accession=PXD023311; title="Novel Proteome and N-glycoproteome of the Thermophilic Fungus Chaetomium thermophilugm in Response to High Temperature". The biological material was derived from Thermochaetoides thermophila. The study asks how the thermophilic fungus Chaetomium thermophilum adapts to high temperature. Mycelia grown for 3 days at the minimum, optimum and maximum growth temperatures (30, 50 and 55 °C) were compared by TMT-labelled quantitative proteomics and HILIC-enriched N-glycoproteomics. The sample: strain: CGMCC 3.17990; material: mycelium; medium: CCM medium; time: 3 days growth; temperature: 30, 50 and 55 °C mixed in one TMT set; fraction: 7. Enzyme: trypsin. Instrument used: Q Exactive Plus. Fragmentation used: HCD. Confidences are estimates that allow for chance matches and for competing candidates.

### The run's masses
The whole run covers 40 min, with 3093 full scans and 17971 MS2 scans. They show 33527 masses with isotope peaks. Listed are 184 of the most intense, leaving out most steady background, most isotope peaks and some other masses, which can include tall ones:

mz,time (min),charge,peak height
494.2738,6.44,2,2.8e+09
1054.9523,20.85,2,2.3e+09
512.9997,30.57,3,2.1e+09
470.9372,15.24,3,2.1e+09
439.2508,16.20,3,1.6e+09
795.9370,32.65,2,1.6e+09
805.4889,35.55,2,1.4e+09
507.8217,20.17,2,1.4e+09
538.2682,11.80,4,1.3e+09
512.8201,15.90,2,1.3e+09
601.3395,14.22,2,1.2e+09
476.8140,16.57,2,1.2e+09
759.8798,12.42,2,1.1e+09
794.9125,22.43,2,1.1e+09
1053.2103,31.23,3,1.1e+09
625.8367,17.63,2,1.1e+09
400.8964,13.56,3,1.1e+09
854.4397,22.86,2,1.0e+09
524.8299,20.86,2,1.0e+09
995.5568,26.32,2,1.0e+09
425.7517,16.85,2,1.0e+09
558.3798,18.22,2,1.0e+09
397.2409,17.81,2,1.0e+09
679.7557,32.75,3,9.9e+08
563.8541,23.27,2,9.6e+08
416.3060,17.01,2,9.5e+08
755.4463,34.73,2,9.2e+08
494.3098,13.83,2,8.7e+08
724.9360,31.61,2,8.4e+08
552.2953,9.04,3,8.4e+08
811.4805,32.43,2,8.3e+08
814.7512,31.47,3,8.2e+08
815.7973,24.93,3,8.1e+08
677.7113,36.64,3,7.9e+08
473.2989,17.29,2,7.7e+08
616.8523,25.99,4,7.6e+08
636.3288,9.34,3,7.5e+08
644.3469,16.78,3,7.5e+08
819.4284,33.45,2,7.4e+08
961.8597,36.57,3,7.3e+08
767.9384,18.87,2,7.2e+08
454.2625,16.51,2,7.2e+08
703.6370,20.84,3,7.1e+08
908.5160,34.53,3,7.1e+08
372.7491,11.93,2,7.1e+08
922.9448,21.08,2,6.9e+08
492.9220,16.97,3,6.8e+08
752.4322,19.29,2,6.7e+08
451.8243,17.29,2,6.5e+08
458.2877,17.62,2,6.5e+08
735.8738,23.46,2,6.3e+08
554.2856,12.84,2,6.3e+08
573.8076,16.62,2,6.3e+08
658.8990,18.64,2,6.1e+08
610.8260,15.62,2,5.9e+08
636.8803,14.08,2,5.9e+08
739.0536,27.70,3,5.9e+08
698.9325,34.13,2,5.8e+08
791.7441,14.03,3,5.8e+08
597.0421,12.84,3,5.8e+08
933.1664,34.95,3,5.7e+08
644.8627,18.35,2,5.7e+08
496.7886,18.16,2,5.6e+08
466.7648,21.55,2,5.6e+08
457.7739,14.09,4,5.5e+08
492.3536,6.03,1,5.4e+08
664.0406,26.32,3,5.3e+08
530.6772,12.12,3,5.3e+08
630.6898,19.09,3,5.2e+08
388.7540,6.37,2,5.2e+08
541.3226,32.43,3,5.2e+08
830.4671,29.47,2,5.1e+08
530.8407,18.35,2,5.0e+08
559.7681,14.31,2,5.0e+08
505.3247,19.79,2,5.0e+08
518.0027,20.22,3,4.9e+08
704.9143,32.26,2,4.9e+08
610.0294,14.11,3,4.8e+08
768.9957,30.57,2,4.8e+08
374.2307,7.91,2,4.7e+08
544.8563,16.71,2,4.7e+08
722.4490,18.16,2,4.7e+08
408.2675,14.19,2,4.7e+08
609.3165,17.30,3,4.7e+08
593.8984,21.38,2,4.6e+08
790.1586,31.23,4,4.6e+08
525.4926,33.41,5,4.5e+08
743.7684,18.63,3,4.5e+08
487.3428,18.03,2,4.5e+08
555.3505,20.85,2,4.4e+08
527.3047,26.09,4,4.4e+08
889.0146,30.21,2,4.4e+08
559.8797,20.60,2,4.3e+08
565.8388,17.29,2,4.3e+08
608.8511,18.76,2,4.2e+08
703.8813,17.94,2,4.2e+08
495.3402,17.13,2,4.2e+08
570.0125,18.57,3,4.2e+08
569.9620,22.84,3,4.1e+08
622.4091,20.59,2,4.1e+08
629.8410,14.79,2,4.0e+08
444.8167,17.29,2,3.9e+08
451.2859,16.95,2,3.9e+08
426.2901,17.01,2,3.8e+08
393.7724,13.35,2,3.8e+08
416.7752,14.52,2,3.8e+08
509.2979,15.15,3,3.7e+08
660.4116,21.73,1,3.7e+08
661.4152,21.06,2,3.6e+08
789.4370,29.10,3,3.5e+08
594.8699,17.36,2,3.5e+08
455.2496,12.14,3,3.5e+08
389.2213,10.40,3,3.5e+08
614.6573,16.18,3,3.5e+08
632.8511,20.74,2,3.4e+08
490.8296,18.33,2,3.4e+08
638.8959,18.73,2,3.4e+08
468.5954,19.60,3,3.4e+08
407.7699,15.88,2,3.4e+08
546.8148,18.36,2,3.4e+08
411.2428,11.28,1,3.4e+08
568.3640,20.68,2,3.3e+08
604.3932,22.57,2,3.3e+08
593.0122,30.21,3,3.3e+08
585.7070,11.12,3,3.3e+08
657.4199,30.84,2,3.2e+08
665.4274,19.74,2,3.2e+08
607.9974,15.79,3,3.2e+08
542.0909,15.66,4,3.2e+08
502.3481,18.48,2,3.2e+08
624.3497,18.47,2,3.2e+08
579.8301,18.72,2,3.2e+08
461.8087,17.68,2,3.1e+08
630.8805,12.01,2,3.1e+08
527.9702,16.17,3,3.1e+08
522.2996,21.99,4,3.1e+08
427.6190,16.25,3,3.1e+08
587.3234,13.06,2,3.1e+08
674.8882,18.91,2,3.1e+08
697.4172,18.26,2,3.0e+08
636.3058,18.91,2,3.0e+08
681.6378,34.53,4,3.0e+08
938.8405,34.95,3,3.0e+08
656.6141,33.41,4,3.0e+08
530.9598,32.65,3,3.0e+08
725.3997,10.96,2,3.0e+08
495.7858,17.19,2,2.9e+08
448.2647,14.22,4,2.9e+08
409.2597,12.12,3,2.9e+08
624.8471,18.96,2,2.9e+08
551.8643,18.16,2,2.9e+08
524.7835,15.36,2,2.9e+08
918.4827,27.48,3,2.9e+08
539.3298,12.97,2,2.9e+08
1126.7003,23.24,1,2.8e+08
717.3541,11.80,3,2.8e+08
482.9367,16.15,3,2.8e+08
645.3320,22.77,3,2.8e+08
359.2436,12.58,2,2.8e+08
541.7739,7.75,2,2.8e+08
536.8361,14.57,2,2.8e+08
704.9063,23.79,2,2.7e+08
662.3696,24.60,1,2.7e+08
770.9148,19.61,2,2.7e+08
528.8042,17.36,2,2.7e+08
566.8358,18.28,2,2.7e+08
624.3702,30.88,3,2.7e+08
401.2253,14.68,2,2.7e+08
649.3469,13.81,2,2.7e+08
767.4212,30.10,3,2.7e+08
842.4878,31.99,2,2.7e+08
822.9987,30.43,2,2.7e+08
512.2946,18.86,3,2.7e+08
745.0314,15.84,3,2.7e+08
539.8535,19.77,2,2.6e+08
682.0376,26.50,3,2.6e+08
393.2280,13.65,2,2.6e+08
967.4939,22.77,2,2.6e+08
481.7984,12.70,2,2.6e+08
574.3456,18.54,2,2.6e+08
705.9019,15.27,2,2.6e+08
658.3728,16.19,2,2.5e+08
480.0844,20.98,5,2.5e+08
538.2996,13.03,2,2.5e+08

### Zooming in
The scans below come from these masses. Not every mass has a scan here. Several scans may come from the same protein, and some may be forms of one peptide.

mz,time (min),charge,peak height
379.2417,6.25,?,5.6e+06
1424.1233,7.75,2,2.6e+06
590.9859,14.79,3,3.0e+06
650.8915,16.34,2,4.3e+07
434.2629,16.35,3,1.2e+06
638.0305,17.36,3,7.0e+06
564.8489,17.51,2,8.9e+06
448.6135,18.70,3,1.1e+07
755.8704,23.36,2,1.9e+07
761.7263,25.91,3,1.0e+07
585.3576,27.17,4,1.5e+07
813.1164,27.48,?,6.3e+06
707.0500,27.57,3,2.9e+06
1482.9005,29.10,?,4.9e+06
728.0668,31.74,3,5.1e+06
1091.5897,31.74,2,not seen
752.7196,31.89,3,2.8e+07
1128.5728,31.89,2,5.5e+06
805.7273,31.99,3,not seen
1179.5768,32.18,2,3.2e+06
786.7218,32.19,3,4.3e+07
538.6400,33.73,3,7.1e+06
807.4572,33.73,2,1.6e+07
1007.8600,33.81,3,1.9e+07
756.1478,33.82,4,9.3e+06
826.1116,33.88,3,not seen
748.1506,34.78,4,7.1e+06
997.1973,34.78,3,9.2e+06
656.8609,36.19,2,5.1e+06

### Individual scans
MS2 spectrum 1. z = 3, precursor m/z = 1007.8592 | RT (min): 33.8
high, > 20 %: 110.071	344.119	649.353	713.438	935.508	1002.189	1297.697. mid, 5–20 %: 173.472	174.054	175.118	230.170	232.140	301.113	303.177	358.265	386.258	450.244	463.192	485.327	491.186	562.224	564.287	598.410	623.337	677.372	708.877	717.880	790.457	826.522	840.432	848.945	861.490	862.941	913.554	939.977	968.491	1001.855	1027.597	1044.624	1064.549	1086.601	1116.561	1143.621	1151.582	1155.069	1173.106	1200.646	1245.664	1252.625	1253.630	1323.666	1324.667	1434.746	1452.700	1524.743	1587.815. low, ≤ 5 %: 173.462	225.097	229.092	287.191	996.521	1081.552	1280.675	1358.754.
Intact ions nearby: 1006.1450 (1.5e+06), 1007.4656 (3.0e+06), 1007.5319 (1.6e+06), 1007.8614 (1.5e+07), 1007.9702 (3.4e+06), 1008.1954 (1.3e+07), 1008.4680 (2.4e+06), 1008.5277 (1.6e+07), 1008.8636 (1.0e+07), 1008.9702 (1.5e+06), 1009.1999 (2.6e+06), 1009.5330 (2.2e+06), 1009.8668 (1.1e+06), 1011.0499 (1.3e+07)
Hits:
1. (+229.16)-GVVLDLSNW(+31.99)LNDHPGGPQALINFAGR, probability 90%
Protein: fumarate reductase (NADH) (CTHT_0054940, G0SBV6, Chaetomium thermophilum)
Peak labels: 110.071 -> imm H, 175.118 -> y1, 230.170 -> tag ion, 232.140 -> y2, 287.191 -> b1, 303.177 -> y3, 358.265 -> a2, 386.258 -> b2, 450.244 -> y4, 485.327 -> b3, 564.287 -> y5, 598.410 -> b4, 649.353 -> y13^2, 677.372 -> y6, 713.438 -> b5, 717.880 -> y14^2, 790.457 -> y7, 826.522 -> b6, 861.490 -> y8, 862.941 -> b13^2, 913.554 -> b7, 939.977 -> b15^2, 968.491 -> b16^2, 1001.855 -> precursor-H2O^3, 1002.189 -> precursor-NH3^3, 1027.597 -> b8, 1086.601 -> y10, 1116.561 -> b19^2, 1143.621 -> y11, 1155.069 -> y21^2, 1173.106 -> b20^2, 1200.646 -> y12, 1245.664 -> b9, 1280.675 -> y13-NH3, 1297.697 -> y13, 1358.754 -> b10, 1434.746 -> y14, 1587.815 -> b12

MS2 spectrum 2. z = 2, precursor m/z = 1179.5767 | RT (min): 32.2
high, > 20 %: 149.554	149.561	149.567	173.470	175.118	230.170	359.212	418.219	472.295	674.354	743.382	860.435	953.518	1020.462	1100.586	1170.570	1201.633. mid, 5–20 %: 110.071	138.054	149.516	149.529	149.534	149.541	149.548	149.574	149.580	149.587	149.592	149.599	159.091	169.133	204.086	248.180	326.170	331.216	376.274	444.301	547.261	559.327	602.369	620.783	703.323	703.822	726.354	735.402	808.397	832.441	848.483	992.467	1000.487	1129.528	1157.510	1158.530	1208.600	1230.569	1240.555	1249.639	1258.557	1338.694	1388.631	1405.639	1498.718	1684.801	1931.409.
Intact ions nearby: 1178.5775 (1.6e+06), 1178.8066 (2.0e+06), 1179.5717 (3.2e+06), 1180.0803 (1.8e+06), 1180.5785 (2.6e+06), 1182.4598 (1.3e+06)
Hits:
1. (+229.16)-EISDWC(+57.02)HTFPLPVEGWR, probability 99%
Protein: Serine hydroxymethyltransferase (CTHT_0016310, G0S282, Chaetomium thermophilum)
Peak labels: 110.071 -> imm H, 159.091 -> imm W, 175.118 -> y1, 230.170 -> tag ion, 326.170 -> int(PVE), 331.216 -> a1, 359.212 -> b1, 418.219 -> y3, 444.301 -> a2, 472.295 -> b2, 547.261 -> y4, 559.327 -> b3, 620.783 -> b8-H2O^2, 674.354 -> b4, 703.323 -> b9^2, 703.822 -> b9^2+i, 726.354 -> y6-NH3, 743.382 -> y6, 808.397 -> b11^2, 832.441 -> a5, 860.435 -> b5, 953.518 -> y8, 992.467 -> a6, 1020.462 -> b6, 1100.586 -> y9, 1170.570 -> precursor-H2O^2, 1201.633 -> y10, 1240.555 -> b8-H2O, 1338.694 -> y11, 1405.639 -> b9, 1498.718 -> y12, 1684.801 -> y13

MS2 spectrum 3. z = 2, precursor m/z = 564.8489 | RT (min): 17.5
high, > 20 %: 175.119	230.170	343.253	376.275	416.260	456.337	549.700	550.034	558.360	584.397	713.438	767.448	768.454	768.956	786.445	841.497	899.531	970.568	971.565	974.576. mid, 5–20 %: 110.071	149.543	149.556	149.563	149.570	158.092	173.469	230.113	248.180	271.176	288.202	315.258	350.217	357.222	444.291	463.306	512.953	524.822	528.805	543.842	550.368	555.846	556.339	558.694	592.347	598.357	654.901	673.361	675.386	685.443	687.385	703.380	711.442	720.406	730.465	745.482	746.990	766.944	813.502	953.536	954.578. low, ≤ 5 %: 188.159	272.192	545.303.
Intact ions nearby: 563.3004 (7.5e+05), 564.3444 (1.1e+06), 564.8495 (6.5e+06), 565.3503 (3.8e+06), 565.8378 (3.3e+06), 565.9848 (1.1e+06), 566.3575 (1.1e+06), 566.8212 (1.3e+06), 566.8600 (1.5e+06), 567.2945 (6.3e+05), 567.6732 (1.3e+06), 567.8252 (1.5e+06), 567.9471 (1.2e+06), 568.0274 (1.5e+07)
Hits:
1. (+229.16)-LIQEQIR, probability 99%
Protein: Uncharacterized protein (CTHT_0056970, G0SCE9, Chaetomium thermophilum)
Peak labels: 158.092 -> y1-NH3, 175.119 -> y1, 230.170 -> tag ion, 271.176 -> y2-NH3, 288.202 -> y2, 315.258 -> a1, 343.253 -> b1, 416.260 -> y3, 456.337 -> b2, 545.303 -> y4, 555.846 -> precursor-H2O^2, 556.339 -> precursor-NH3^2, 584.397 -> b3, 673.361 -> y5, 685.443 -> a4, 713.438 -> b4, 786.445 -> y6, 813.502 -> a5, 841.497 -> b5, 954.578 -> b6

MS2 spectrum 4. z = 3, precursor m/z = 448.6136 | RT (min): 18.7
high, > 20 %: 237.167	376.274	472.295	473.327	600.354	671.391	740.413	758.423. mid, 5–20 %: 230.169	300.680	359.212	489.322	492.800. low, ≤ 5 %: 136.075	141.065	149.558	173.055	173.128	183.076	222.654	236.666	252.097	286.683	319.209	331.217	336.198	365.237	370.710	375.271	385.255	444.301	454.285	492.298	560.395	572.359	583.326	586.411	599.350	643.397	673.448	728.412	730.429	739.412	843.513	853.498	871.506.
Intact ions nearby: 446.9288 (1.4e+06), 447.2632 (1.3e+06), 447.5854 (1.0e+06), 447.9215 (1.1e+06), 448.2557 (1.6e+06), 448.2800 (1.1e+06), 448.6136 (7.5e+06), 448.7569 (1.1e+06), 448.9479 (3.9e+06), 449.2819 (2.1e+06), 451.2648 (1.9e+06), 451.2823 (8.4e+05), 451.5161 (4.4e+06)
Hits:
1. (+229.16)-EIQASLPK(+229.16), probability 99%
Protein: Serine hydroxymethyltransferase (CTHT_0016310, G0S282, Chaetomium thermophilum)
Peak labels: 230.169 -> tag ion, 237.167 -> y2^2, 331.217 -> a1, 359.212 -> b1, 376.274 -> y1, 444.301 -> a2, 454.285 -> b2-H2O, 472.295 -> b2, 473.327 -> y2, 572.359 -> a3, 583.326 -> b3-NH3, 586.411 -> y3, 600.354 -> b3, 643.397 -> a4, 671.391 -> b4, 673.448 -> y4, 730.429 -> a5, 740.413 -> b5-H2O, 758.423 -> b5, 843.513 -> a6, 853.498 -> b6-H2O, 871.506 -> b6

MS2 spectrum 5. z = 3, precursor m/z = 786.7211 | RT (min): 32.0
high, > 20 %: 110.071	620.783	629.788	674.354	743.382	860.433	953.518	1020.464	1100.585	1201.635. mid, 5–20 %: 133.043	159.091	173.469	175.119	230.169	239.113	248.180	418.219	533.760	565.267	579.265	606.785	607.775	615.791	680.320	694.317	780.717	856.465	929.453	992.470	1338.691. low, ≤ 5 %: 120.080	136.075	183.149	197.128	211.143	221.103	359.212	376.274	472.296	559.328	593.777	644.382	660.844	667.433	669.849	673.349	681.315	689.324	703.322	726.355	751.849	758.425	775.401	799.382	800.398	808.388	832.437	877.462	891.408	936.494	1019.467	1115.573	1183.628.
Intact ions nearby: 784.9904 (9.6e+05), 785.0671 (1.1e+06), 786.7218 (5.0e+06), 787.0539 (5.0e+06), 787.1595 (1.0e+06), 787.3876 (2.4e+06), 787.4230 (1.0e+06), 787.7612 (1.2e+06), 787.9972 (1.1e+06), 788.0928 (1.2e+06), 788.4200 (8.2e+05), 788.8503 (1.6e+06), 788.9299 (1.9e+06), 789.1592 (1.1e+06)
Same neutral mass as scan 2, at another charge and at about the same time. Shared peaks include scan 2's b11^2, y1, y3, y6, y8, y9, y10 and y11.
Hits:
1. (+229.16)-EISDWC(+57.02)HTFPLPVEGWR, probability 99%
Protein: Serine hydroxymethyltransferase (CTHT_0016310, G0S282, Chaetomium thermophilum)
Peak labels: 110.071 -> imm H, 120.080 -> imm F, 133.043 -> imm C(cam), 159.091 -> imm W, 175.119 -> y1, 183.149 -> int(PL-CO), 197.128 -> int(PV), 211.143 -> int(PL), 221.103 -> int(HT-H2O), 230.169 -> tag ion, 239.113 -> int(HT), 359.212 -> b1, 418.219 -> y3, 472.296 -> b2, 559.328 -> b3, 579.265 -> b7^2, 620.783 -> b8-H2O^2, 629.788 -> b8^2, 660.844 -> y11-H2O^2, 669.849 -> y11^2, 674.354 -> b4, 694.317 -> b9-H2O^2, 703.322 -> b9^2, 726.355 -> y6-NH3, 743.382 -> y6, 751.849 -> b10^2, 780.717 -> precursor-H2O^3, 799.382 -> b11-H2O^2, 808.388 -> b11^2, 832.437 -> a5, 856.465 -> y7, 860.433 -> b5, 891.408 -> y14-H2O^2, 936.494 -> y8-NH3, 953.518 -> y8, 992.470 -> a6, 1020.464 -> b6, 1100.585 -> y9, 1183.628 -> y10-H2O, 1201.635 -> y10, 1338.691 -> y11

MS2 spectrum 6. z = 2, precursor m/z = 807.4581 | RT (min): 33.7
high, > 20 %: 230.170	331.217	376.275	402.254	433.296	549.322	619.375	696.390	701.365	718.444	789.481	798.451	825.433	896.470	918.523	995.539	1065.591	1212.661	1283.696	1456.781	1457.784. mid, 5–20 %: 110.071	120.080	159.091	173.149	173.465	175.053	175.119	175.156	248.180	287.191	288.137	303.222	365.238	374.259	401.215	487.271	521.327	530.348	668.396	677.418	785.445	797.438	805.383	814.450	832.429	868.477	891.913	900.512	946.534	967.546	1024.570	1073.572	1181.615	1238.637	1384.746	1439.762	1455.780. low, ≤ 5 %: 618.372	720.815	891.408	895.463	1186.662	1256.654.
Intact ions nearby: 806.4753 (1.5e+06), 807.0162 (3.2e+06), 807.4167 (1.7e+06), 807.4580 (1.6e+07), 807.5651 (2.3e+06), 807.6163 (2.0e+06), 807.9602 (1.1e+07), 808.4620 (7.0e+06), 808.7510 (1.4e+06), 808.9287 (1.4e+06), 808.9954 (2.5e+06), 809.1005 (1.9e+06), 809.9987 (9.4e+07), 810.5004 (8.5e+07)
Hits:
1. (+229.16)-TAFFEAVWGK(+229.16), probability 99%
Protein: JmjC domain-containing protein (CTHT_0044410, G0S937, Chaetomium thermophilum)
Peak labels: 120.080 -> imm F, 159.091 -> imm W, 230.170 -> tag ion, 303.222 -> a1, 331.217 -> b1, 374.259 -> a2, 376.275 -> y1, 402.254 -> b2, 433.296 -> y2, 521.327 -> a3, 549.322 -> b3, 619.375 -> y3, 668.396 -> a4, 696.390 -> b4, 718.444 -> y4, 789.481 -> y5, 797.438 -> a5, 798.451 -> precursor-H2O^2, 825.433 -> b5, 868.477 -> a6, 896.470 -> b6, 900.512 -> y6-H2O, 918.523 -> y6, 967.546 -> a7, 995.539 -> b7, 1065.591 -> y7, 1181.615 -> b8, 1212.661 -> y8, 1238.637 -> b9, 1283.696 -> y9

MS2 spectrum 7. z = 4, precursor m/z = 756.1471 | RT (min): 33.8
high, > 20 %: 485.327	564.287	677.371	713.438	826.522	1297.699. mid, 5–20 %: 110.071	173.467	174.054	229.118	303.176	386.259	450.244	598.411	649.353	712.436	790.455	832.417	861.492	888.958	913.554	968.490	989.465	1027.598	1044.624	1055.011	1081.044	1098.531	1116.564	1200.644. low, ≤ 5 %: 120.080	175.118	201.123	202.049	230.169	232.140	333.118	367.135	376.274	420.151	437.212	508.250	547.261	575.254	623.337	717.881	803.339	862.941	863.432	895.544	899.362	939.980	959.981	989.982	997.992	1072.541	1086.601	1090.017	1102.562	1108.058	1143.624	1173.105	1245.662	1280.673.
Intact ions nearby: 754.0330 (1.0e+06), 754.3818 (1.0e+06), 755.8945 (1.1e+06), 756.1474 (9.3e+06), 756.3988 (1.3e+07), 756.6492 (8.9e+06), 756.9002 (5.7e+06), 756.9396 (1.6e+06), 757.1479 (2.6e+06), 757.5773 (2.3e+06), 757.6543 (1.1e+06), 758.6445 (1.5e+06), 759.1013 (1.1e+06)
The same neutral mass as scan 1, in a different charge state and at about the same time. Shared peaks include that scan's y7, y8, y10, y11, y12, y13, y13^2 and y14^2.
Hits:
1. (+229.16)-GVVLDLSNW(+31.99)LNDHPGGPQALINFAGR, probability 90%
Protein: fumarate reductase (NADH) (CTHT_0054940, G0SBV6, Chaetomium thermophilum)
Peak labels: 110.071 -> imm H, 120.080 -> imm F, 175.118 -> y1, 201.123 -> int(LS), 229.118 -> int(LD), 230.169 -> tag ion, 232.140 -> y2, 303.176 -> y3, 333.118 -> int(NW(+31.99)), 367.135 -> int(NDH), 386.259 -> b2, 420.151 -> int(SNW(+31.99)), 437.212 -> int(PGGPQ), 450.244 -> y4, 485.327 -> b3, 508.250 -> int(PGGPQA), 547.261 -> y5-NH3, 564.287 -> y5, 598.411 -> b4, 649.353 -> y13^2, 677.371 -> y6, 713.438 -> b5, 717.881 -> y14^2, 790.455 -> y7, 826.522 -> b6, 832.417 -> y16^2, 861.492 -> y8, 862.941 -> b13^2, 888.958 -> y17^2, 895.544 -> b7-H2O, 913.554 -> b7, 939.980 -> b15^2, 959.981 -> b16-NH3^2, 968.490 -> b16^2, 997.992 -> y18^2, 1027.598 -> b8, 1055.011 -> y19^2, 1072.541 -> b18-NH3^2, 1081.044 -> b18^2, 1086.601 -> y10, 1090.017 -> y20-NH3^2, 1098.531 -> y20^2, 1108.058 -> b19-NH3^2, 1116.564 -> b19^2, 1143.624 -> y11, 1173.105 -> b20^2, 1200.644 -> y12, 1245.662 -> b9, 1280.673 -> y13-NH3, 1297.699 -> y13

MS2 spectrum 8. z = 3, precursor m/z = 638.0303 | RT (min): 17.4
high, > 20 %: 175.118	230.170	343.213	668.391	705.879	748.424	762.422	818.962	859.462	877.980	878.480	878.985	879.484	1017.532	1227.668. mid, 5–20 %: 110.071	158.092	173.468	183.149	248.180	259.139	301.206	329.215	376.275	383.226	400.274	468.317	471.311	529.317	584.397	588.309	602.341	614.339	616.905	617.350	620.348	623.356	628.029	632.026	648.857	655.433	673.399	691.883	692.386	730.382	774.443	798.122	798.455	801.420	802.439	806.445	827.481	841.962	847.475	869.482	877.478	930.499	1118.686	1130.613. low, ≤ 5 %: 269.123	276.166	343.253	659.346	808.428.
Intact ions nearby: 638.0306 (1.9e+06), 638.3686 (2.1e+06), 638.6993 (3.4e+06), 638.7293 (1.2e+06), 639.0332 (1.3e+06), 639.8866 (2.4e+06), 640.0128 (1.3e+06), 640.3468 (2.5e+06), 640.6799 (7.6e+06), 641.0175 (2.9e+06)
Hits:
1. (+229.16)-AVERPLSAGEGNLLTR, probability 99%
Protein: Protein sip5 (CTHT_0046520, G0S9N4, Chaetomium thermophilum)
Peak labels: 158.092 -> y1-NH3, 175.118 -> y1, 230.170 -> tag ion, 259.139 -> y2-NH3, 276.166 -> y2, 301.206 -> b1, 343.213 -> b4^2, 383.226 -> b5-NH3^2, 400.274 -> b2, 529.317 -> b3, 614.339 -> y12^2, 620.348 -> b10^2, 632.026 -> precursor-H2O^3, 648.857 -> b11^2, 668.391 -> b4-NH3, 673.399 -> y6, 692.386 -> y13^2, 705.879 -> b12^2, 762.422 -> b13^2, 802.439 -> y7, 806.445 -> y15^2, 818.962 -> b14^2, 859.462 -> y8, 869.482 -> b15^2, 930.499 -> y9, 1017.532 -> y10, 1130.613 -> y11, 1227.668 -> y12
Another precursor seems to contribute: (+229.16)-ALGIADGPSTAAAPTGSAR, charge 3, m/z 638.35; its peaks: 471.311 -> b3, 584.397 -> b4, 588.309 -> y6, 655.433 -> b5, 659.346 -> y7, 730.382 -> y8, 801.420 -> y9, 827.481 -> b7

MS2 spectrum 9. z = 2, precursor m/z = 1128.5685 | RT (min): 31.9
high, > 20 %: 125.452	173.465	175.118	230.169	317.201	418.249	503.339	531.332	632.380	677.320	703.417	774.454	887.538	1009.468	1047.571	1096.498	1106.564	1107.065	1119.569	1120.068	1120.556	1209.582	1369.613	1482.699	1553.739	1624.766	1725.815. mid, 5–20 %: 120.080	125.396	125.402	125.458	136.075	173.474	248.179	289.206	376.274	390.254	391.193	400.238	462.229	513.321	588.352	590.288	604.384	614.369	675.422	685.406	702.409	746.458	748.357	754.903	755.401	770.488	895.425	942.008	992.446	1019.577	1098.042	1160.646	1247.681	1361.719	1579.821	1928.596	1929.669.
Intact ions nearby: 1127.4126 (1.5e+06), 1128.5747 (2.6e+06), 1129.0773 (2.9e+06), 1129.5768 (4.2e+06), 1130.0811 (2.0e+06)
Hits:
1. (+229.16)-STLTAALC(+57.02)LSNFASQASER, probability 90%
Protein: ARP2/3 complex 20 kDa subunit-like protein (CTHT_0011590, G0S0X6, Chaetomium thermophilum)
Peak labels: 120.080 -> imm F, 175.118 -> y1, 230.169 -> tag ion, 289.206 -> a1, 317.201 -> b1, 390.254 -> a2, 391.193 -> y3, 400.238 -> b2-H2O, 418.249 -> b2, 462.229 -> y4, 503.339 -> a3, 513.321 -> b3-H2O, 531.332 -> b3, 590.288 -> y5, 604.384 -> a4, 614.369 -> b4-H2O, 632.380 -> b4, 675.422 -> a5, 677.320 -> y6, 685.406 -> b5-H2O, 703.417 -> b5, 746.458 -> a6, 748.357 -> y7, 774.454 -> b6, 887.538 -> b7, 895.425 -> y8, 992.446 -> y9-NH3, 1009.468 -> y9, 1019.577 -> a8, 1047.571 -> b8, 1096.498 -> y10, 1119.569 -> precursor-H2O^2, 1120.068 -> precursor-NH3^2, 1160.646 -> b9, 1209.582 -> y11, 1247.681 -> b10, 1361.719 -> b11, 1369.613 -> y12, 1482.699 -> y13, 1553.739 -> y14, 1579.821 -> b13, 1624.766 -> y15, 1725.815 -> y16

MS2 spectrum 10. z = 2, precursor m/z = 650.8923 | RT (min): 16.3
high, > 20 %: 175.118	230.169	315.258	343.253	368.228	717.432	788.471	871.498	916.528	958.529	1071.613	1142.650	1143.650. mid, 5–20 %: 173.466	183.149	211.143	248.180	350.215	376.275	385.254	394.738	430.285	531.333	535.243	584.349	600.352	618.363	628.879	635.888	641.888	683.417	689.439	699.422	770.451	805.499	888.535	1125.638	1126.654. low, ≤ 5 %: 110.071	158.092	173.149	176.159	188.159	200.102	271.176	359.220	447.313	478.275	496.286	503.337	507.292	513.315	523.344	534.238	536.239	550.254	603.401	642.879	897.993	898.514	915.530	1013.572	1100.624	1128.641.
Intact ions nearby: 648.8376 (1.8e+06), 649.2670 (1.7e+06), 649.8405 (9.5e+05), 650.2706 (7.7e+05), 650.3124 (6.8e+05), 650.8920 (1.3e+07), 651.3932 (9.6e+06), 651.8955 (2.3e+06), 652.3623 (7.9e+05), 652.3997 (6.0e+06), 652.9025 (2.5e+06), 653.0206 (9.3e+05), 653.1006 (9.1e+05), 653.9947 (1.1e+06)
Hits:
1. (+229.16)-LSTSVAQPIR, probability 99%
Protein: Fumarate reductase (CTHT_0047930, G0SAV6, Chaetomium thermophilum)
Peak labels: 158.092 -> y1-NH3, 175.118 -> y1, 183.149 -> int(PI-CO), 200.102 -> int(AQ), 211.143 -> int(PI), 230.169 -> tag ion, 271.176 -> y2-NH3, 315.258 -> a1, 343.253 -> b1, 368.228 -> y3-NH3, 385.254 -> y3, 430.285 -> b2, 496.286 -> y4-NH3, 503.337 -> a3, 513.315 -> y4, 531.333 -> b3, 584.349 -> y5, 600.352 -> b4-H2O, 618.363 -> b4, 641.888 -> precursor-H2O^2, 683.417 -> y6, 689.439 -> a5, 699.422 -> b5-H2O, 717.432 -> b5, 770.451 -> y7, 788.471 -> b6, 871.498 -> y8, 888.535 -> a7, 898.514 -> b7-H2O, 916.528 -> b7, 958.529 -> y9, 1013.572 -> b8, 1126.654 -> b9

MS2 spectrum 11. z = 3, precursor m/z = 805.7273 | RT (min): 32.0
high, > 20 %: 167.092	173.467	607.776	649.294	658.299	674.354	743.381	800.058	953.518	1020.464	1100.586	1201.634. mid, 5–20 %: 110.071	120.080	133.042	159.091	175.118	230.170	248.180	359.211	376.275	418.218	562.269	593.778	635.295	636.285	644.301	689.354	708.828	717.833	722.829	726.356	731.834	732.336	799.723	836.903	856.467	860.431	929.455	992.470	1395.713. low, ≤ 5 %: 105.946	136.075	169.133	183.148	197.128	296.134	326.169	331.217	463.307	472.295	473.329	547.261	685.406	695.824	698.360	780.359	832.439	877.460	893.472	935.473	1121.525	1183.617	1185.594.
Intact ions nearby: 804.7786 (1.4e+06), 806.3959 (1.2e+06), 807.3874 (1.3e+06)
Compared with scan 5, this peptide measures about 57.02 Da heavier. The peaks in common include that scan's b6, y1, y3, y6, y7, y8, y9 and y10. Shifted by that mass, divided by the ion's charge: that scan's b7^2 to 607.776, b8^2 to 658.299, b9^2 to 731.834, b10^2 to 780.359, b11^2 to 836.903.
Hits:
1. (+229.16)-EISDWC(+57.02)H(+57.02)TFPLPVEGWR, probability 90%
Protein: Serine hydroxymethyltransferase (CTHT_0016310, G0S282, Chaetomium thermophilum)
Peak labels: 110.071 -> imm H, 120.080 -> imm F, 133.042 -> imm C(cam), 159.091 -> imm W, 169.133 -> int(PV-CO), 175.118 -> y1, 197.128 -> int(PV), 230.170 -> tag ion, 296.134 -> int(H(+57.02)T), 326.169 -> int(PVE), 331.217 -> a1, 359.211 -> b1, 418.218 -> y3, 472.295 -> b2, 547.261 -> y4, 607.776 -> b7^2, 649.294 -> b8-H2O^2, 658.299 -> b8^2, 674.354 -> b4, 689.354 -> y11-H2O^2, 698.360 -> y11^2, 722.829 -> b9-H2O^2, 726.356 -> y6-NH3, 731.834 -> b9^2, 732.336 -> b9^2+i, 743.381 -> y6, 780.359 -> b10^2, 799.723 -> precursor-H2O^3, 800.058 -> precursor-NH3^3, 832.439 -> a5, 836.903 -> b11^2, 856.467 -> y7, 860.431 -> b5, 953.518 -> y8, 992.470 -> a6, 1020.464 -> b6, 1100.586 -> y9, 1183.617 -> y10-H2O, 1201.634 -> y10, 1395.713 -> y11

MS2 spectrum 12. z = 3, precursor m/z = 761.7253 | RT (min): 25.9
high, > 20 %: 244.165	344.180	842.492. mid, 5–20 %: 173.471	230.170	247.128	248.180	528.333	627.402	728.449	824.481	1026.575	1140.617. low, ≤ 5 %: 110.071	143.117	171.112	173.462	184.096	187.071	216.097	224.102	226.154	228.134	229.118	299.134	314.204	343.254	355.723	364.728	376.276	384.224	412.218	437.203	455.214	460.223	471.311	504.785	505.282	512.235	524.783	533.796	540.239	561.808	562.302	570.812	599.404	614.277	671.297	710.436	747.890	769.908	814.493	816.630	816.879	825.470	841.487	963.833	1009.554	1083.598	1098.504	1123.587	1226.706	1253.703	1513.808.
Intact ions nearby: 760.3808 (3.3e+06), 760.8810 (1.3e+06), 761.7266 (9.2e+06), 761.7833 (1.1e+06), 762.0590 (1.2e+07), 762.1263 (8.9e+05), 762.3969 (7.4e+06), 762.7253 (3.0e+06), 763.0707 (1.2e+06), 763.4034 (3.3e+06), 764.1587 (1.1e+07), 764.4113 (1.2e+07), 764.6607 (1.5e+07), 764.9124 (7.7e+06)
Hits: no confident match

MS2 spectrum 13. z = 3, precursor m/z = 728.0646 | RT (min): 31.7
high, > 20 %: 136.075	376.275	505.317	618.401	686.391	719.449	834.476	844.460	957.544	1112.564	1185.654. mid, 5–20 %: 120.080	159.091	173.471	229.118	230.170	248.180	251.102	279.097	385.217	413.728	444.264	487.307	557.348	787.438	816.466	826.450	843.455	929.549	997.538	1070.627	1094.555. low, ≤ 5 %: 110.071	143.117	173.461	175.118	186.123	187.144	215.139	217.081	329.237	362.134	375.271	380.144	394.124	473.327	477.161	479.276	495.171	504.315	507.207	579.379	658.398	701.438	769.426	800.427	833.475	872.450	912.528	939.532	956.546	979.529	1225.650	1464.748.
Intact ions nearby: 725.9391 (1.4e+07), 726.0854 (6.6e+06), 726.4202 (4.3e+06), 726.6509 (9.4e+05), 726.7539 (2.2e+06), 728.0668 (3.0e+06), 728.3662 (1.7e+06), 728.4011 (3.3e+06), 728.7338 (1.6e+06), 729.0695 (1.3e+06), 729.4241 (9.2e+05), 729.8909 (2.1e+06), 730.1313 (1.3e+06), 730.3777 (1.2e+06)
Hits:
1. (+229.16)-VDLETGIIDYDTLEK(+229.16), probability 99%
Protein: Serine hydroxymethyltransferase (CTHT_0016310, G0S282, Chaetomium thermophilum)
Peak labels: 136.075 -> imm Y, 187.144 -> int(TL-CO), 215.139 -> int(TL), 217.081 -> int(DT), 229.118 -> int(DL), 230.170 -> tag ion, 251.102 -> int(DY-CO), 279.097 -> int(DY), 329.237 -> b1, 362.134 -> int(YDT-H2O), 376.275 -> y1, 380.144 -> int(YDT), 394.124 -> int(DYD), 444.264 -> b2, 487.307 -> y2-H2O, 495.171 -> int(DYDT), 505.317 -> y2, 507.207 -> int(IDYD), 557.348 -> b3, 618.401 -> y3, 658.398 -> a4, 686.391 -> b4, 701.438 -> y4-H2O, 719.449 -> y4, 769.426 -> b5-H2O, 787.438 -> b5, 816.466 -> y5-H2O, 826.450 -> b6-H2O, 834.476 -> y5, 844.460 -> b6, 929.549 -> a7, 939.532 -> b7-H2O, 957.544 -> b7, 979.529 -> y6-H2O, 997.538 -> y6, 1070.627 -> b8, 1094.555 -> y7-H2O, 1112.564 -> y7, 1185.654 -> b9, 1225.650 -> y8

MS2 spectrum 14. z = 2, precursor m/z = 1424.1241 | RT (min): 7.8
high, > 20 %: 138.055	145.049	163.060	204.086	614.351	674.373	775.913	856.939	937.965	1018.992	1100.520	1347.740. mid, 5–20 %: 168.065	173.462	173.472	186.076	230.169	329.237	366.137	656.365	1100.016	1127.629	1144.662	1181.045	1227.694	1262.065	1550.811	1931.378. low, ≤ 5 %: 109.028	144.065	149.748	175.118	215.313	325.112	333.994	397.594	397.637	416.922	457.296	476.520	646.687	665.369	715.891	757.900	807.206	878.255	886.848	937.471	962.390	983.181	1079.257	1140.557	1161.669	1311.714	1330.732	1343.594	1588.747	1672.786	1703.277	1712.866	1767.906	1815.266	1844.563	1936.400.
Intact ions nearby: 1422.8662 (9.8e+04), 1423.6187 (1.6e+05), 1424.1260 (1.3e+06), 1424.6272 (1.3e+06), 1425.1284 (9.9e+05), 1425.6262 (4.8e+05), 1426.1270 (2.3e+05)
Hits: no peptide assigned

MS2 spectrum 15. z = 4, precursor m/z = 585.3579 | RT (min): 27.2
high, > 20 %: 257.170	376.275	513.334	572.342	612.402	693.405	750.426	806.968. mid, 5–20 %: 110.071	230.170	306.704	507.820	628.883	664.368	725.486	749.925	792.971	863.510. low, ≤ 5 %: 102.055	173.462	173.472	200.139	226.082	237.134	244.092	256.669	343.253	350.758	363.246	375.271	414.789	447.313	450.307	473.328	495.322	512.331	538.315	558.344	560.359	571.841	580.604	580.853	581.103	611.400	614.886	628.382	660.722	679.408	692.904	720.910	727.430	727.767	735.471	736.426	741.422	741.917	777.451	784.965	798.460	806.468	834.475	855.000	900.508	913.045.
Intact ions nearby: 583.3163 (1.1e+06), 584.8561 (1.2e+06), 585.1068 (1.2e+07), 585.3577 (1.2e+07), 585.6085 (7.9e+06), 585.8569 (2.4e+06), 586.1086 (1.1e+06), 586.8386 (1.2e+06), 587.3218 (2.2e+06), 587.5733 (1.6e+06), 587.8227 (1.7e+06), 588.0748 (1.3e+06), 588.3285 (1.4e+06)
Hits:
1. (+229.16)-IK(+229.16)QADEIENILVHK(+229.16) via the M+1 peak, probability 99%
Protein: ARP2/3 complex 20 kDa subunit-like protein (CTHT_0011590, G0S0X6, Chaetomium thermophilum)
Peak labels: 102.055 -> imm E, 110.071 -> imm H, 226.082 -> int(EN-H2O), 230.170 -> tag ion, 237.134 -> int(VH), 244.092 -> int(EN), 257.170 -> y2^2, 306.704 -> y3^2, 343.253 -> b1, 350.758 -> b2^2, 363.246 -> y4^2, 376.275 -> y1, 414.789 -> b3^2, 450.307 -> b4^2, 495.322 -> y2-H2O, 507.820 -> b5^2, 513.334 -> y2, 572.342 -> b6^2, 580.604 -> precursor-H2O^4, 580.853 -> precursor-NH3^4, 581.103 -> precursor-NH3^4+i, 612.402 -> y3, 628.883 -> b7^2, 693.405 -> b8^2, 725.486 -> y4, 741.422 -> b9-H2O^2, 741.917 -> b9-NH3^2, 750.426 -> b9^2, 798.460 -> b10-NH3^2, 806.968 -> b10^2, 855.000 -> b11-NH3^2, 863.510 -> b11^2, 913.045 -> b12^2

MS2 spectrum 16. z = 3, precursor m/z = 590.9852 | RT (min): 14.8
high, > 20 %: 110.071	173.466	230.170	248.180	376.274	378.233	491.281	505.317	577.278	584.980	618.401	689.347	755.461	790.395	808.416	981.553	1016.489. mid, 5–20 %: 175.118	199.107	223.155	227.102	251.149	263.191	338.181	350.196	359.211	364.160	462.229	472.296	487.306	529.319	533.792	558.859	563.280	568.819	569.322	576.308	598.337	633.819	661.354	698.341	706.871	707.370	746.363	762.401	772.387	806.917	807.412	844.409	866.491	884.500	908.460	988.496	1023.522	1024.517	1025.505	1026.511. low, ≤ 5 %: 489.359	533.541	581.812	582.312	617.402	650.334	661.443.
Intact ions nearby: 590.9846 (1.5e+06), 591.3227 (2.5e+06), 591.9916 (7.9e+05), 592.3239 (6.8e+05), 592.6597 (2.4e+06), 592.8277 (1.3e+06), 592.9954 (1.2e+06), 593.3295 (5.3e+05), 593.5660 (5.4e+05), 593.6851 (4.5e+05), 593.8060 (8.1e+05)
Hits:
1. (+229.16)-EIGC(+57.02)TPEHLQ(+0.98)K(+229.16), probability 99%
Protein: fumarate reductase (NADH) (CTHT_0054940, G0SBV6, Chaetomium thermophilum)
Peak labels: 110.071 -> imm H, 199.107 -> int(TP), 223.155 -> int(HL-CO), 227.102 -> int(PE), 230.170 -> tag ion, 251.149 -> int(HL), 359.211 -> b1, 364.160 -> int(PEH), 376.274 -> y1, 378.233 -> y4^2, 472.296 -> b2, 487.306 -> y2-H2O, 491.281 -> y6^2, 505.317 -> y2, 529.319 -> b3, 577.278 -> b8^2, 584.980 -> precursor-H2O^3, 618.401 -> y3, 633.819 -> b9^2, 650.334 -> y9^2, 661.354 -> a4, 689.347 -> b4, 698.341 -> b10^2, 706.871 -> y10^2, 707.370 -> y10^2+i, 755.461 -> y4, 762.401 -> a5, 772.387 -> b5-H2O, 790.395 -> b5, 866.491 -> y5-H2O, 884.500 -> y5, 981.553 -> y6, 988.496 -> a7, 1016.489 -> b7

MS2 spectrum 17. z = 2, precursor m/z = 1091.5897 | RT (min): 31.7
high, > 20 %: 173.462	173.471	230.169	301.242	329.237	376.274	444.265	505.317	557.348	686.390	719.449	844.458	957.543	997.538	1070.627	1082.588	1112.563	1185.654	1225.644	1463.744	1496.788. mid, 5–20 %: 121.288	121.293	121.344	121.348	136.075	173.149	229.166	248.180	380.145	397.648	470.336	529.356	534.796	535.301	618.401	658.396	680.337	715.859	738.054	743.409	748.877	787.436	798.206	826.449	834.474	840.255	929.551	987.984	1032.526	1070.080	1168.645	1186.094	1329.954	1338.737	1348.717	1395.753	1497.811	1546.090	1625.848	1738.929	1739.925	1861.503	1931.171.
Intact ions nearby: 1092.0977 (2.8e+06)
The same neutral mass as scan 13, at another charge and at about the same time. Shared peaks include scan 13's y1, y2, y3, y4, y5, y6, y7 and y8.
Hits:
1. (+229.16)-VDLETGIIDYDTLEK(+229.16), probability 90%
Protein: Serine hydroxymethyltransferase (CTHT_0016310, G0S282, Chaetomium thermophilum)
Peak labels: 136.075 -> imm Y, 230.169 -> tag ion, 301.242 -> a1, 329.237 -> b1, 376.274 -> y1, 380.145 -> int(YDT), 444.265 -> b2, 505.317 -> y2, 529.356 -> a3, 557.348 -> b3, 618.401 -> y3, 658.396 -> a4, 686.390 -> b4, 719.449 -> y4, 787.436 -> b5, 826.449 -> b6-H2O, 834.474 -> y5, 844.458 -> b6, 929.551 -> a7, 957.543 -> b7, 997.538 -> y6, 1070.627 -> b8, 1082.588 -> precursor-H2O^2, 1112.563 -> y7, 1185.654 -> b9, 1225.644 -> y8, 1338.737 -> y9, 1348.717 -> b10, 1395.753 -> y10, 1463.744 -> b11, 1625.848 -> y12, 1738.929 -> y13, 1739.925 -> y13+i

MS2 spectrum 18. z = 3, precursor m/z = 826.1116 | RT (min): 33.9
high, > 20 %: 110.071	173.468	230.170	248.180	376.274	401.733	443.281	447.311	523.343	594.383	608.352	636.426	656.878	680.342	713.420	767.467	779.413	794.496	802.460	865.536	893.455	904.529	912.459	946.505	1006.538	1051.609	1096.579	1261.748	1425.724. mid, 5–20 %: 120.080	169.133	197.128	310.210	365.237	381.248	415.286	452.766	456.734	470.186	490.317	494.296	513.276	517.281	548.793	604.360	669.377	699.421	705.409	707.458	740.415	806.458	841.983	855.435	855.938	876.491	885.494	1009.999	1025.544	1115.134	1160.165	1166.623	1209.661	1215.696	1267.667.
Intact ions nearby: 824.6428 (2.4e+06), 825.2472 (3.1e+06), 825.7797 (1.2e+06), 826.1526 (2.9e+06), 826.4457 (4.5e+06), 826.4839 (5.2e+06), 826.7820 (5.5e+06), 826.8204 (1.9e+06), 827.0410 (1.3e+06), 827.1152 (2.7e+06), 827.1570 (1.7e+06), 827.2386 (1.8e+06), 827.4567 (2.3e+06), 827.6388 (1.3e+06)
Hits:
1. (+229.16)-GGVPEAGDLALTDFHMIFK(+229.16), probability 99%
Protein: Myotubularin phosphatase domain-containing protein (CTHT_0026370, G0S6I8, Chaetomium thermophilum)
Peak labels: 110.071 -> imm H, 120.080 -> imm F, 230.170 -> tag ion, 376.274 -> y1, 415.286 -> a3, 443.281 -> b3, 452.766 -> y5^2, 470.186 -> int(PEAGD), 523.343 -> y2, 636.426 -> y3, 669.377 -> b5, 740.415 -> b6, 767.467 -> y4, 855.435 -> b15^2, 855.938 -> b15^2+i, 904.529 -> y5, 912.459 -> b8, 1025.544 -> b9, 1096.579 -> b10, 1166.623 -> y7, 1209.661 -> b11, 1267.667 -> y8

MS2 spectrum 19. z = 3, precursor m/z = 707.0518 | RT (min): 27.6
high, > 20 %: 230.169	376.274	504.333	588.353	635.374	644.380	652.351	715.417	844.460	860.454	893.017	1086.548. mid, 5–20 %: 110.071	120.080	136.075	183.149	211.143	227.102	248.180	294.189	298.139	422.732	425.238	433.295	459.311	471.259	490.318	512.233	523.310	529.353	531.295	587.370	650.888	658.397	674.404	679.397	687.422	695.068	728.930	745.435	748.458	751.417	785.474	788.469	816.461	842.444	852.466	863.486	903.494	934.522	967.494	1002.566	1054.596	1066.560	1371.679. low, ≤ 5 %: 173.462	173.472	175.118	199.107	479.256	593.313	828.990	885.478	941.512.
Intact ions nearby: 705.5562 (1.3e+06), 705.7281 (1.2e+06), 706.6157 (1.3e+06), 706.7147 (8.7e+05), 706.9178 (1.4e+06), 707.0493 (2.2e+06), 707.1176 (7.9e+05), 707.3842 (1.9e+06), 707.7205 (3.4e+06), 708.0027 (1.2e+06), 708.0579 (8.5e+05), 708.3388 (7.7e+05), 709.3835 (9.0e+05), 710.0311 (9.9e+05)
Hits:
1. (+229.16)-SLVESDPEVADIM(+57.02)AK(+229.16), probability 25%
Protein: Serine hydroxymethyltransferase (CTHT_0016310, G0S282, Chaetomium thermophilum), if the peptide is right
Peak labels: 230.169 -> tag ion, 376.274 -> y1, 512.233 -> int(PEVAD), 529.353 -> b3, 635.374 -> y3, 658.397 -> b4, 745.435 -> b5, 748.458 -> y4, 842.444 -> b6-H2O, 860.454 -> b6, 863.486 -> y5, 934.522 -> y6, 1086.548 -> b8, 1371.679 -> b11

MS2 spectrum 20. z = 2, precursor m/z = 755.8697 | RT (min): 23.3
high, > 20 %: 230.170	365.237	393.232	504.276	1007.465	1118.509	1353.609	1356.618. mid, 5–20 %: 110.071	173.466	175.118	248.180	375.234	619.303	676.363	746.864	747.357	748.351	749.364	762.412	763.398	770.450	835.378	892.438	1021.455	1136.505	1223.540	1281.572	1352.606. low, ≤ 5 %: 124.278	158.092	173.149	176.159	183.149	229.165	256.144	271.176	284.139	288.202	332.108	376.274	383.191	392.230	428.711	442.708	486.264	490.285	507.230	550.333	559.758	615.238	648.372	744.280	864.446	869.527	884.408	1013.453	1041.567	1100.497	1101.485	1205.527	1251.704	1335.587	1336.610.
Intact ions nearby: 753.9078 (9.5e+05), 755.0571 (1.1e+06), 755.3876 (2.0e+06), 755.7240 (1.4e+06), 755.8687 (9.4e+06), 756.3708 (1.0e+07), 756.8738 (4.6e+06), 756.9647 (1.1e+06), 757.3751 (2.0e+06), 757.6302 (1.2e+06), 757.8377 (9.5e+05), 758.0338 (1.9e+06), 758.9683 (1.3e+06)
Hits:
1. (+229.16)-YPWSEDESLR, probability 99%
Protein: Phenylalanine--tRNA ligase alpha subunit (CTHT_0027130, G0S6W7, Chaetomium thermophilum)
Peak labels: 158.092 -> y1-NH3, 175.118 -> y1, 230.170 -> tag ion, 256.144 -> int(PW-CO), 271.176 -> y2-NH3, 284.139 -> int(PW), 288.202 -> y2, 332.108 -> int(SED), 365.237 -> a1, 375.234 -> y3, 393.232 -> b1, 486.264 -> y4-H2O, 490.285 -> b2, 504.276 -> y4, 559.758 -> y9^2, 615.238 -> int(PWSED), 619.303 -> y5, 648.372 -> a3, 676.363 -> b3, 744.280 -> int(PWSEDE), 746.864 -> precursor-H2O^2, 747.357 -> precursor-NH3^2, 748.351 -> y6, 763.398 -> b4, 835.378 -> y7, 864.446 -> a5, 892.438 -> b5, 1007.465 -> b6, 1021.455 -> y8, 1100.497 -> y9-H2O, 1101.485 -> y9-NH3, 1118.509 -> y9, 1136.505 -> b7, 1205.527 -> b8-H2O, 1223.540 -> b8

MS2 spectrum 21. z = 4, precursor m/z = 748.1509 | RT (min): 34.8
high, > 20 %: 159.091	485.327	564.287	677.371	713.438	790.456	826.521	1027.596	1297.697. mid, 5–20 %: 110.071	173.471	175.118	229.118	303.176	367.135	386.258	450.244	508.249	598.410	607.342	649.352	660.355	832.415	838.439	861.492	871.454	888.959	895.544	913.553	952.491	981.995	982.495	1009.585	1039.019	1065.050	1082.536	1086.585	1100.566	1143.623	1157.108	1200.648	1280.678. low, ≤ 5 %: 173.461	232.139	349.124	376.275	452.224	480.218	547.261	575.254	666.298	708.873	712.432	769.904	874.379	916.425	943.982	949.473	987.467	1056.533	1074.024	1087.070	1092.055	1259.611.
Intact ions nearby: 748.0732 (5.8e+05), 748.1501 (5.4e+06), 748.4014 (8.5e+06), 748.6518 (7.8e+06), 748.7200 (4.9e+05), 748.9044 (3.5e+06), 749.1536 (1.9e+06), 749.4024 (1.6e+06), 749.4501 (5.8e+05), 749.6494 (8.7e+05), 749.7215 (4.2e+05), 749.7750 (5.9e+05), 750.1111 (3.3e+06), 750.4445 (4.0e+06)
Relative to scan 1, this peptide measures about 31.98 Da lighter. Shared peaks include scan 1's y5, y6, y7, y8, y11, y12, y13 and y13^2. Shifted by that mass, divided by the ion's charge: scan 1's b16^2 to 952.491, b19^2 to 1100.566, b20^2 to 1157.108.
Hits:
1. (+229.16)-GVVLDLSNWLNDHPGGPQALINFAGR, probability 99%
Protein: fumarate reductase (NADH) (CTHT_0054940, G0SBV6, Chaetomium thermophilum)
Peak labels: 110.071 -> imm H, 159.091 -> imm W, 175.118 -> y1, 229.118 -> int(LD), 232.139 -> y2, 303.176 -> y3, 367.135 -> int(NDH), 386.258 -> b2, 450.244 -> y4, 480.218 -> int(LNDH), 485.327 -> b3, 508.249 -> int(PGGPQA), 547.261 -> y5-NH3, 564.287 -> y5, 598.410 -> b4, 649.352 -> y13^2, 677.371 -> y6, 713.438 -> b5, 790.456 -> y7, 826.521 -> b6, 832.415 -> y16^2, 838.439 -> b13-NH3^2, 861.492 -> y8, 888.959 -> y17^2, 895.544 -> b7-H2O, 913.553 -> b7, 943.982 -> b16-NH3^2, 952.491 -> b16^2, 981.995 -> y18^2, 982.495 -> y18^2+i, 1009.585 -> b8-H2O, 1027.596 -> b8, 1039.019 -> y19^2, 1056.533 -> b18-NH3^2, 1065.050 -> b18^2, 1074.024 -> y20-NH3^2, 1082.536 -> y20^2, 1092.055 -> b19-NH3^2, 1100.566 -> b19^2, 1143.623 -> y11, 1157.108 -> b20^2, 1200.648 -> y12, 1280.678 -> y13-NH3, 1297.697 -> y13

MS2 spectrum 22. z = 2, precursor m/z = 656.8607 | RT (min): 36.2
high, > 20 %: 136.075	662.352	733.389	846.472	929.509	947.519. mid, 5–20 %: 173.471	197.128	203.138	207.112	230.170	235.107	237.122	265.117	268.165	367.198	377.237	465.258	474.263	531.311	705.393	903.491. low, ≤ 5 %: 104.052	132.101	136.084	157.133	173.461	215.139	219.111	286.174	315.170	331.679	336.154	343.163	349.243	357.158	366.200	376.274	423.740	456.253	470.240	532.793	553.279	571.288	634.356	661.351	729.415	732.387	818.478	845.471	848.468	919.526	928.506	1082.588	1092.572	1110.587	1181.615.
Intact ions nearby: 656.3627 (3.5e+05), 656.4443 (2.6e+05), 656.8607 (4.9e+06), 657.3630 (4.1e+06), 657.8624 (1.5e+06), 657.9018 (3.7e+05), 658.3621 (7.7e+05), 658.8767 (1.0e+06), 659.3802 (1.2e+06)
Hits:
1. (+229.16)-FPGMAITYAL, probability 99%
Protein: fumarate reductase (NADH) (CTHT_0054940, G0SBV6, Chaetomium thermophilum)
Peak labels: 104.052 -> imm M, 132.101 -> y1, 136.075 -> imm Y, 197.128 -> int(IT-H2O), 203.138 -> y2, 207.112 -> int(YA-CO), 215.139 -> int(IT), 230.170 -> tag ion, 235.107 -> int(YA), 237.122 -> int(TY-CO), 265.117 -> int(TY), 268.165 -> int(AIT-H2O), 286.174 -> int(AIT), 336.154 -> int(TYA), 349.243 -> a1, 357.158 -> int(PGMA), 366.200 -> y3, 377.237 -> b1, 470.240 -> int(PGMAI), 531.311 -> b3, 571.288 -> int(PGMAIT), 634.356 -> a4, 662.352 -> b4, 705.393 -> a5, 733.389 -> b5, 818.478 -> a6, 846.472 -> b6, 919.526 -> a7, 929.509 -> b7-H2O, 947.519 -> b7, 1082.588 -> a8, 1092.572 -> b8-H2O, 1110.587 -> b8, 1181.615 -> b9

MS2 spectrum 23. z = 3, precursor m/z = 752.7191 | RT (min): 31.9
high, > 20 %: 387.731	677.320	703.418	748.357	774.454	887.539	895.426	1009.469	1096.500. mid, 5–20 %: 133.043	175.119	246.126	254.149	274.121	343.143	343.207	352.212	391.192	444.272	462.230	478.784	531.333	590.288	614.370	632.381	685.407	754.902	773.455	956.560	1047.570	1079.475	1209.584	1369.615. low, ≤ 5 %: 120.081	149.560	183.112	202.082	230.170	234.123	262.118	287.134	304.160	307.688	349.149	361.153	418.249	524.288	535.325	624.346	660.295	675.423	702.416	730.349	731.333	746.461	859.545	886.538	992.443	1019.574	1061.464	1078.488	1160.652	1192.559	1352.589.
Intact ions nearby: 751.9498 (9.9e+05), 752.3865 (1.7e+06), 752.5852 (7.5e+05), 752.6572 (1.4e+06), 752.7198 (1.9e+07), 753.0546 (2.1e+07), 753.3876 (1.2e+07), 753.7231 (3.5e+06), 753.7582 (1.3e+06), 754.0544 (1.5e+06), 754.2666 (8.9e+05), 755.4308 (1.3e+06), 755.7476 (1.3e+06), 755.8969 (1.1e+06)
Same neutral mass as scan 9, at another charge and at about the same time. Recurring here: scan 9's y5, y6, y7, y8, y9, y10, y11 and y12.
Hits:
1. (+229.16)-STLTAALC(+57.02)LSNFASQASER, probability 99%
Protein: ARP2/3 complex 20 kDa subunit-like protein (CTHT_0011590, G0S0X6, Chaetomium thermophilum)
Peak labels: 120.081 -> imm F, 133.043 -> imm C(cam), 175.119 -> y1, 202.082 -> int(SN), 230.170 -> tag ion, 234.123 -> int(NF-CO), 246.126 -> int(LC(+57.02)-CO), 262.118 -> int(NF), 274.121 -> int(LC(+57.02)), 287.134 -> y2-NH3, 304.160 -> y2, 343.143 -> int(C(+57.02)LS-H2O), 349.149 -> int(SNF), 361.153 -> int(C(+57.02)LS), 391.192 -> y3, 418.249 -> b2, 462.230 -> y4, 531.333 -> b3, 590.288 -> y5, 614.370 -> b4-H2O, 632.381 -> b4, 660.295 -> y6-NH3, 675.423 -> a5, 677.320 -> y6, 685.407 -> b5-H2O, 703.418 -> b5, 730.349 -> y7-H2O, 731.333 -> y7-NH3, 746.461 -> a6, 748.357 -> y7, 774.454 -> b6, 859.545 -> a7, 887.539 -> b7, 895.426 -> y8, 992.443 -> y9-NH3, 1009.469 -> y9, 1019.574 -> a8, 1047.570 -> b8, 1078.488 -> y10-H2O, 1079.475 -> y10-NH3, 1096.500 -> y10, 1160.652 -> b9, 1192.559 -> y11-NH3, 1209.584 -> y11, 1352.589 -> y12-NH3, 1369.615 -> y12

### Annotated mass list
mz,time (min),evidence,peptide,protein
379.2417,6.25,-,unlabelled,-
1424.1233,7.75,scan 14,unlabelled,-
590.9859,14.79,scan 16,(+229.16)-EIGC(+57.02)TPEHLQ(+0.98)K(+229.16),fumarate reductase (NADH) (G0SBV6)
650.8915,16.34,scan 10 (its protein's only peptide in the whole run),(+229.16)-LSTSVAQPIR,Fumarate reductase (G0SAV6) (rests on one peptide)
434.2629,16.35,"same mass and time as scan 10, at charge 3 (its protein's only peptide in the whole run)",(+229.16)-LSTSVAQPIR,Fumarate reductase (G0SAV6) (rests on one peptide)
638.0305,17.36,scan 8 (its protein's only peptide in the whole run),(+229.16)-AVERPLSAGEGNLLTR,Protein sip5 (G0S9N4) (rests on one peptide)
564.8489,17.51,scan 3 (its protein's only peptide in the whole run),(+229.16)-LIQEQIR,Uncharacterized protein (G0SCE9) (rests on one peptide)
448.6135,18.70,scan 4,(+229.16)-EIQASLPK(+229.16),Serine hydroxymethyltransferase (G0S282)
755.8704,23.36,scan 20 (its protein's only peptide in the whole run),(+229.16)-YPWSEDESLR,Phenylalanine--tRNA ligase alpha subunit (G0S6W7) (rests on one peptide)
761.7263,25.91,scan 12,unlabelled,-
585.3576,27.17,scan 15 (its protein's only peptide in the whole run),(+229.16)-IK(+229.16)QADEIENILVHK(+229.16) via the M+1 peak,ARP2/3 complex 20 kDa subunit-like protein (G0S0X6) (rests on one peptide)
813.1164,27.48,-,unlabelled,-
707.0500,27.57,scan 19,(+229.16)-SLVESDPEVADIM(+57.02)AK(+229.16) (only a guess),"Serine hydroxymethyltransferase (G0S282), if the peptide is right"
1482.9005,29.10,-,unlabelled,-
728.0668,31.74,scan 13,(+229.16)-VDLETGIIDYDTLEK(+229.16),Serine hydroxymethyltransferase (G0S282)
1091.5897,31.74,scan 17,(+229.16)-VDLETGIIDYDTLEK(+229.16),Serine hydroxymethyltransferase (G0S282)
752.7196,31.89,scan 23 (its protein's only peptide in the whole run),(+229.16)-STLTAALC(+57.02)LSNFASQASER,ARP2/3 complex 20 kDa subunit-like protein (G0S0X6) (rests on one peptide)
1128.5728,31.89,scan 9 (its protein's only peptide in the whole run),(+229.16)-STLTAALC(+57.02)LSNFASQASER,ARP2/3 complex 20 kDa subunit-like protein (G0S0X6) (rests on one peptide)
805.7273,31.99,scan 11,(+229.16)-EISDWC(+57.02)H(+57.02)TFPLPVEGWR,Serine hydroxymethyltransferase (G0S282)
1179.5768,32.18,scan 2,(+229.16)-EISDWC(+57.02)HTFPLPVEGWR,Serine hydroxymethyltransferase (G0S282)
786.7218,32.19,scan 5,(+229.16)-EISDWC(+57.02)HTFPLPVEGWR,Serine hydroxymethyltransferase (G0S282)
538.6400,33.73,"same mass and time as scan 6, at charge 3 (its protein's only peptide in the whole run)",(+229.16)-TAFFEAVWGK(+229.16),JmjC domain-containing protein (G0S937) (rests on one peptide)
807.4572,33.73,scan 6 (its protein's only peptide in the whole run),(+229.16)-TAFFEAVWGK(+229.16),JmjC domain-containing protein (G0S937) (rests on one peptide)
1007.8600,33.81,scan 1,(+229.16)-GVVLDLSNW(+31.99)LNDHPGGPQALINFAGR,fumarate reductase (NADH) (G0SBV6)
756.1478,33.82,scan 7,(+229.16)-GVVLDLSNW(+31.99)LNDHPGGPQALINFAGR,fumarate reductase (NADH) (G0SBV6)
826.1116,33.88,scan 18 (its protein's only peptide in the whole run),(+229.16)-GGVPEAGDLALTDFHMIFK(+229.16),Myotubularin phosphatase domain-containing protein (G0S6I8) (rests on one peptide)
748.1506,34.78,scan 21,(+229.16)-GVVLDLSNWLNDHPGGPQALINFAGR,fumarate reductase (NADH) (G0SBV6)
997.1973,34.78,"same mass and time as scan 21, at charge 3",(+229.16)-GVVLDLSNWLNDHPGGPQALINFAGR,fumarate reductase (NADH) (G0SBV6)
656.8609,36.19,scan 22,(+229.16)-FPGMAITYAL,fumarate reductase (NADH) (G0SBV6)

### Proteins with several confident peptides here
- Scans 1, 7, 16, 21 and 22: 3 peptides of fumarate reductase (NADH) (CTHT_0054940, G0SBV6, Chaetomium thermophilum). These scans cover residues 130-139, 347-357 and 563-588 of its 624 residues.
- Scans 2, 4, 5, 11, 13 and 17: 3 peptides of Serine hydroxymethyltransferase (CTHT_0016310, G0S282, Chaetomium thermophilum). These scans cover residues 173-187, 433-440 and 466-482 of its 487 residues. Scan 19 may belong here too.
- Scans 9, 15 and 23: 2 peptides of ARP2/3 complex 20 kDa subunit-like protein (CTHT_0011590, G0S0X6, Chaetomium thermophilum). These scans cover residues 14-32 and 76-89 of its 123 residues.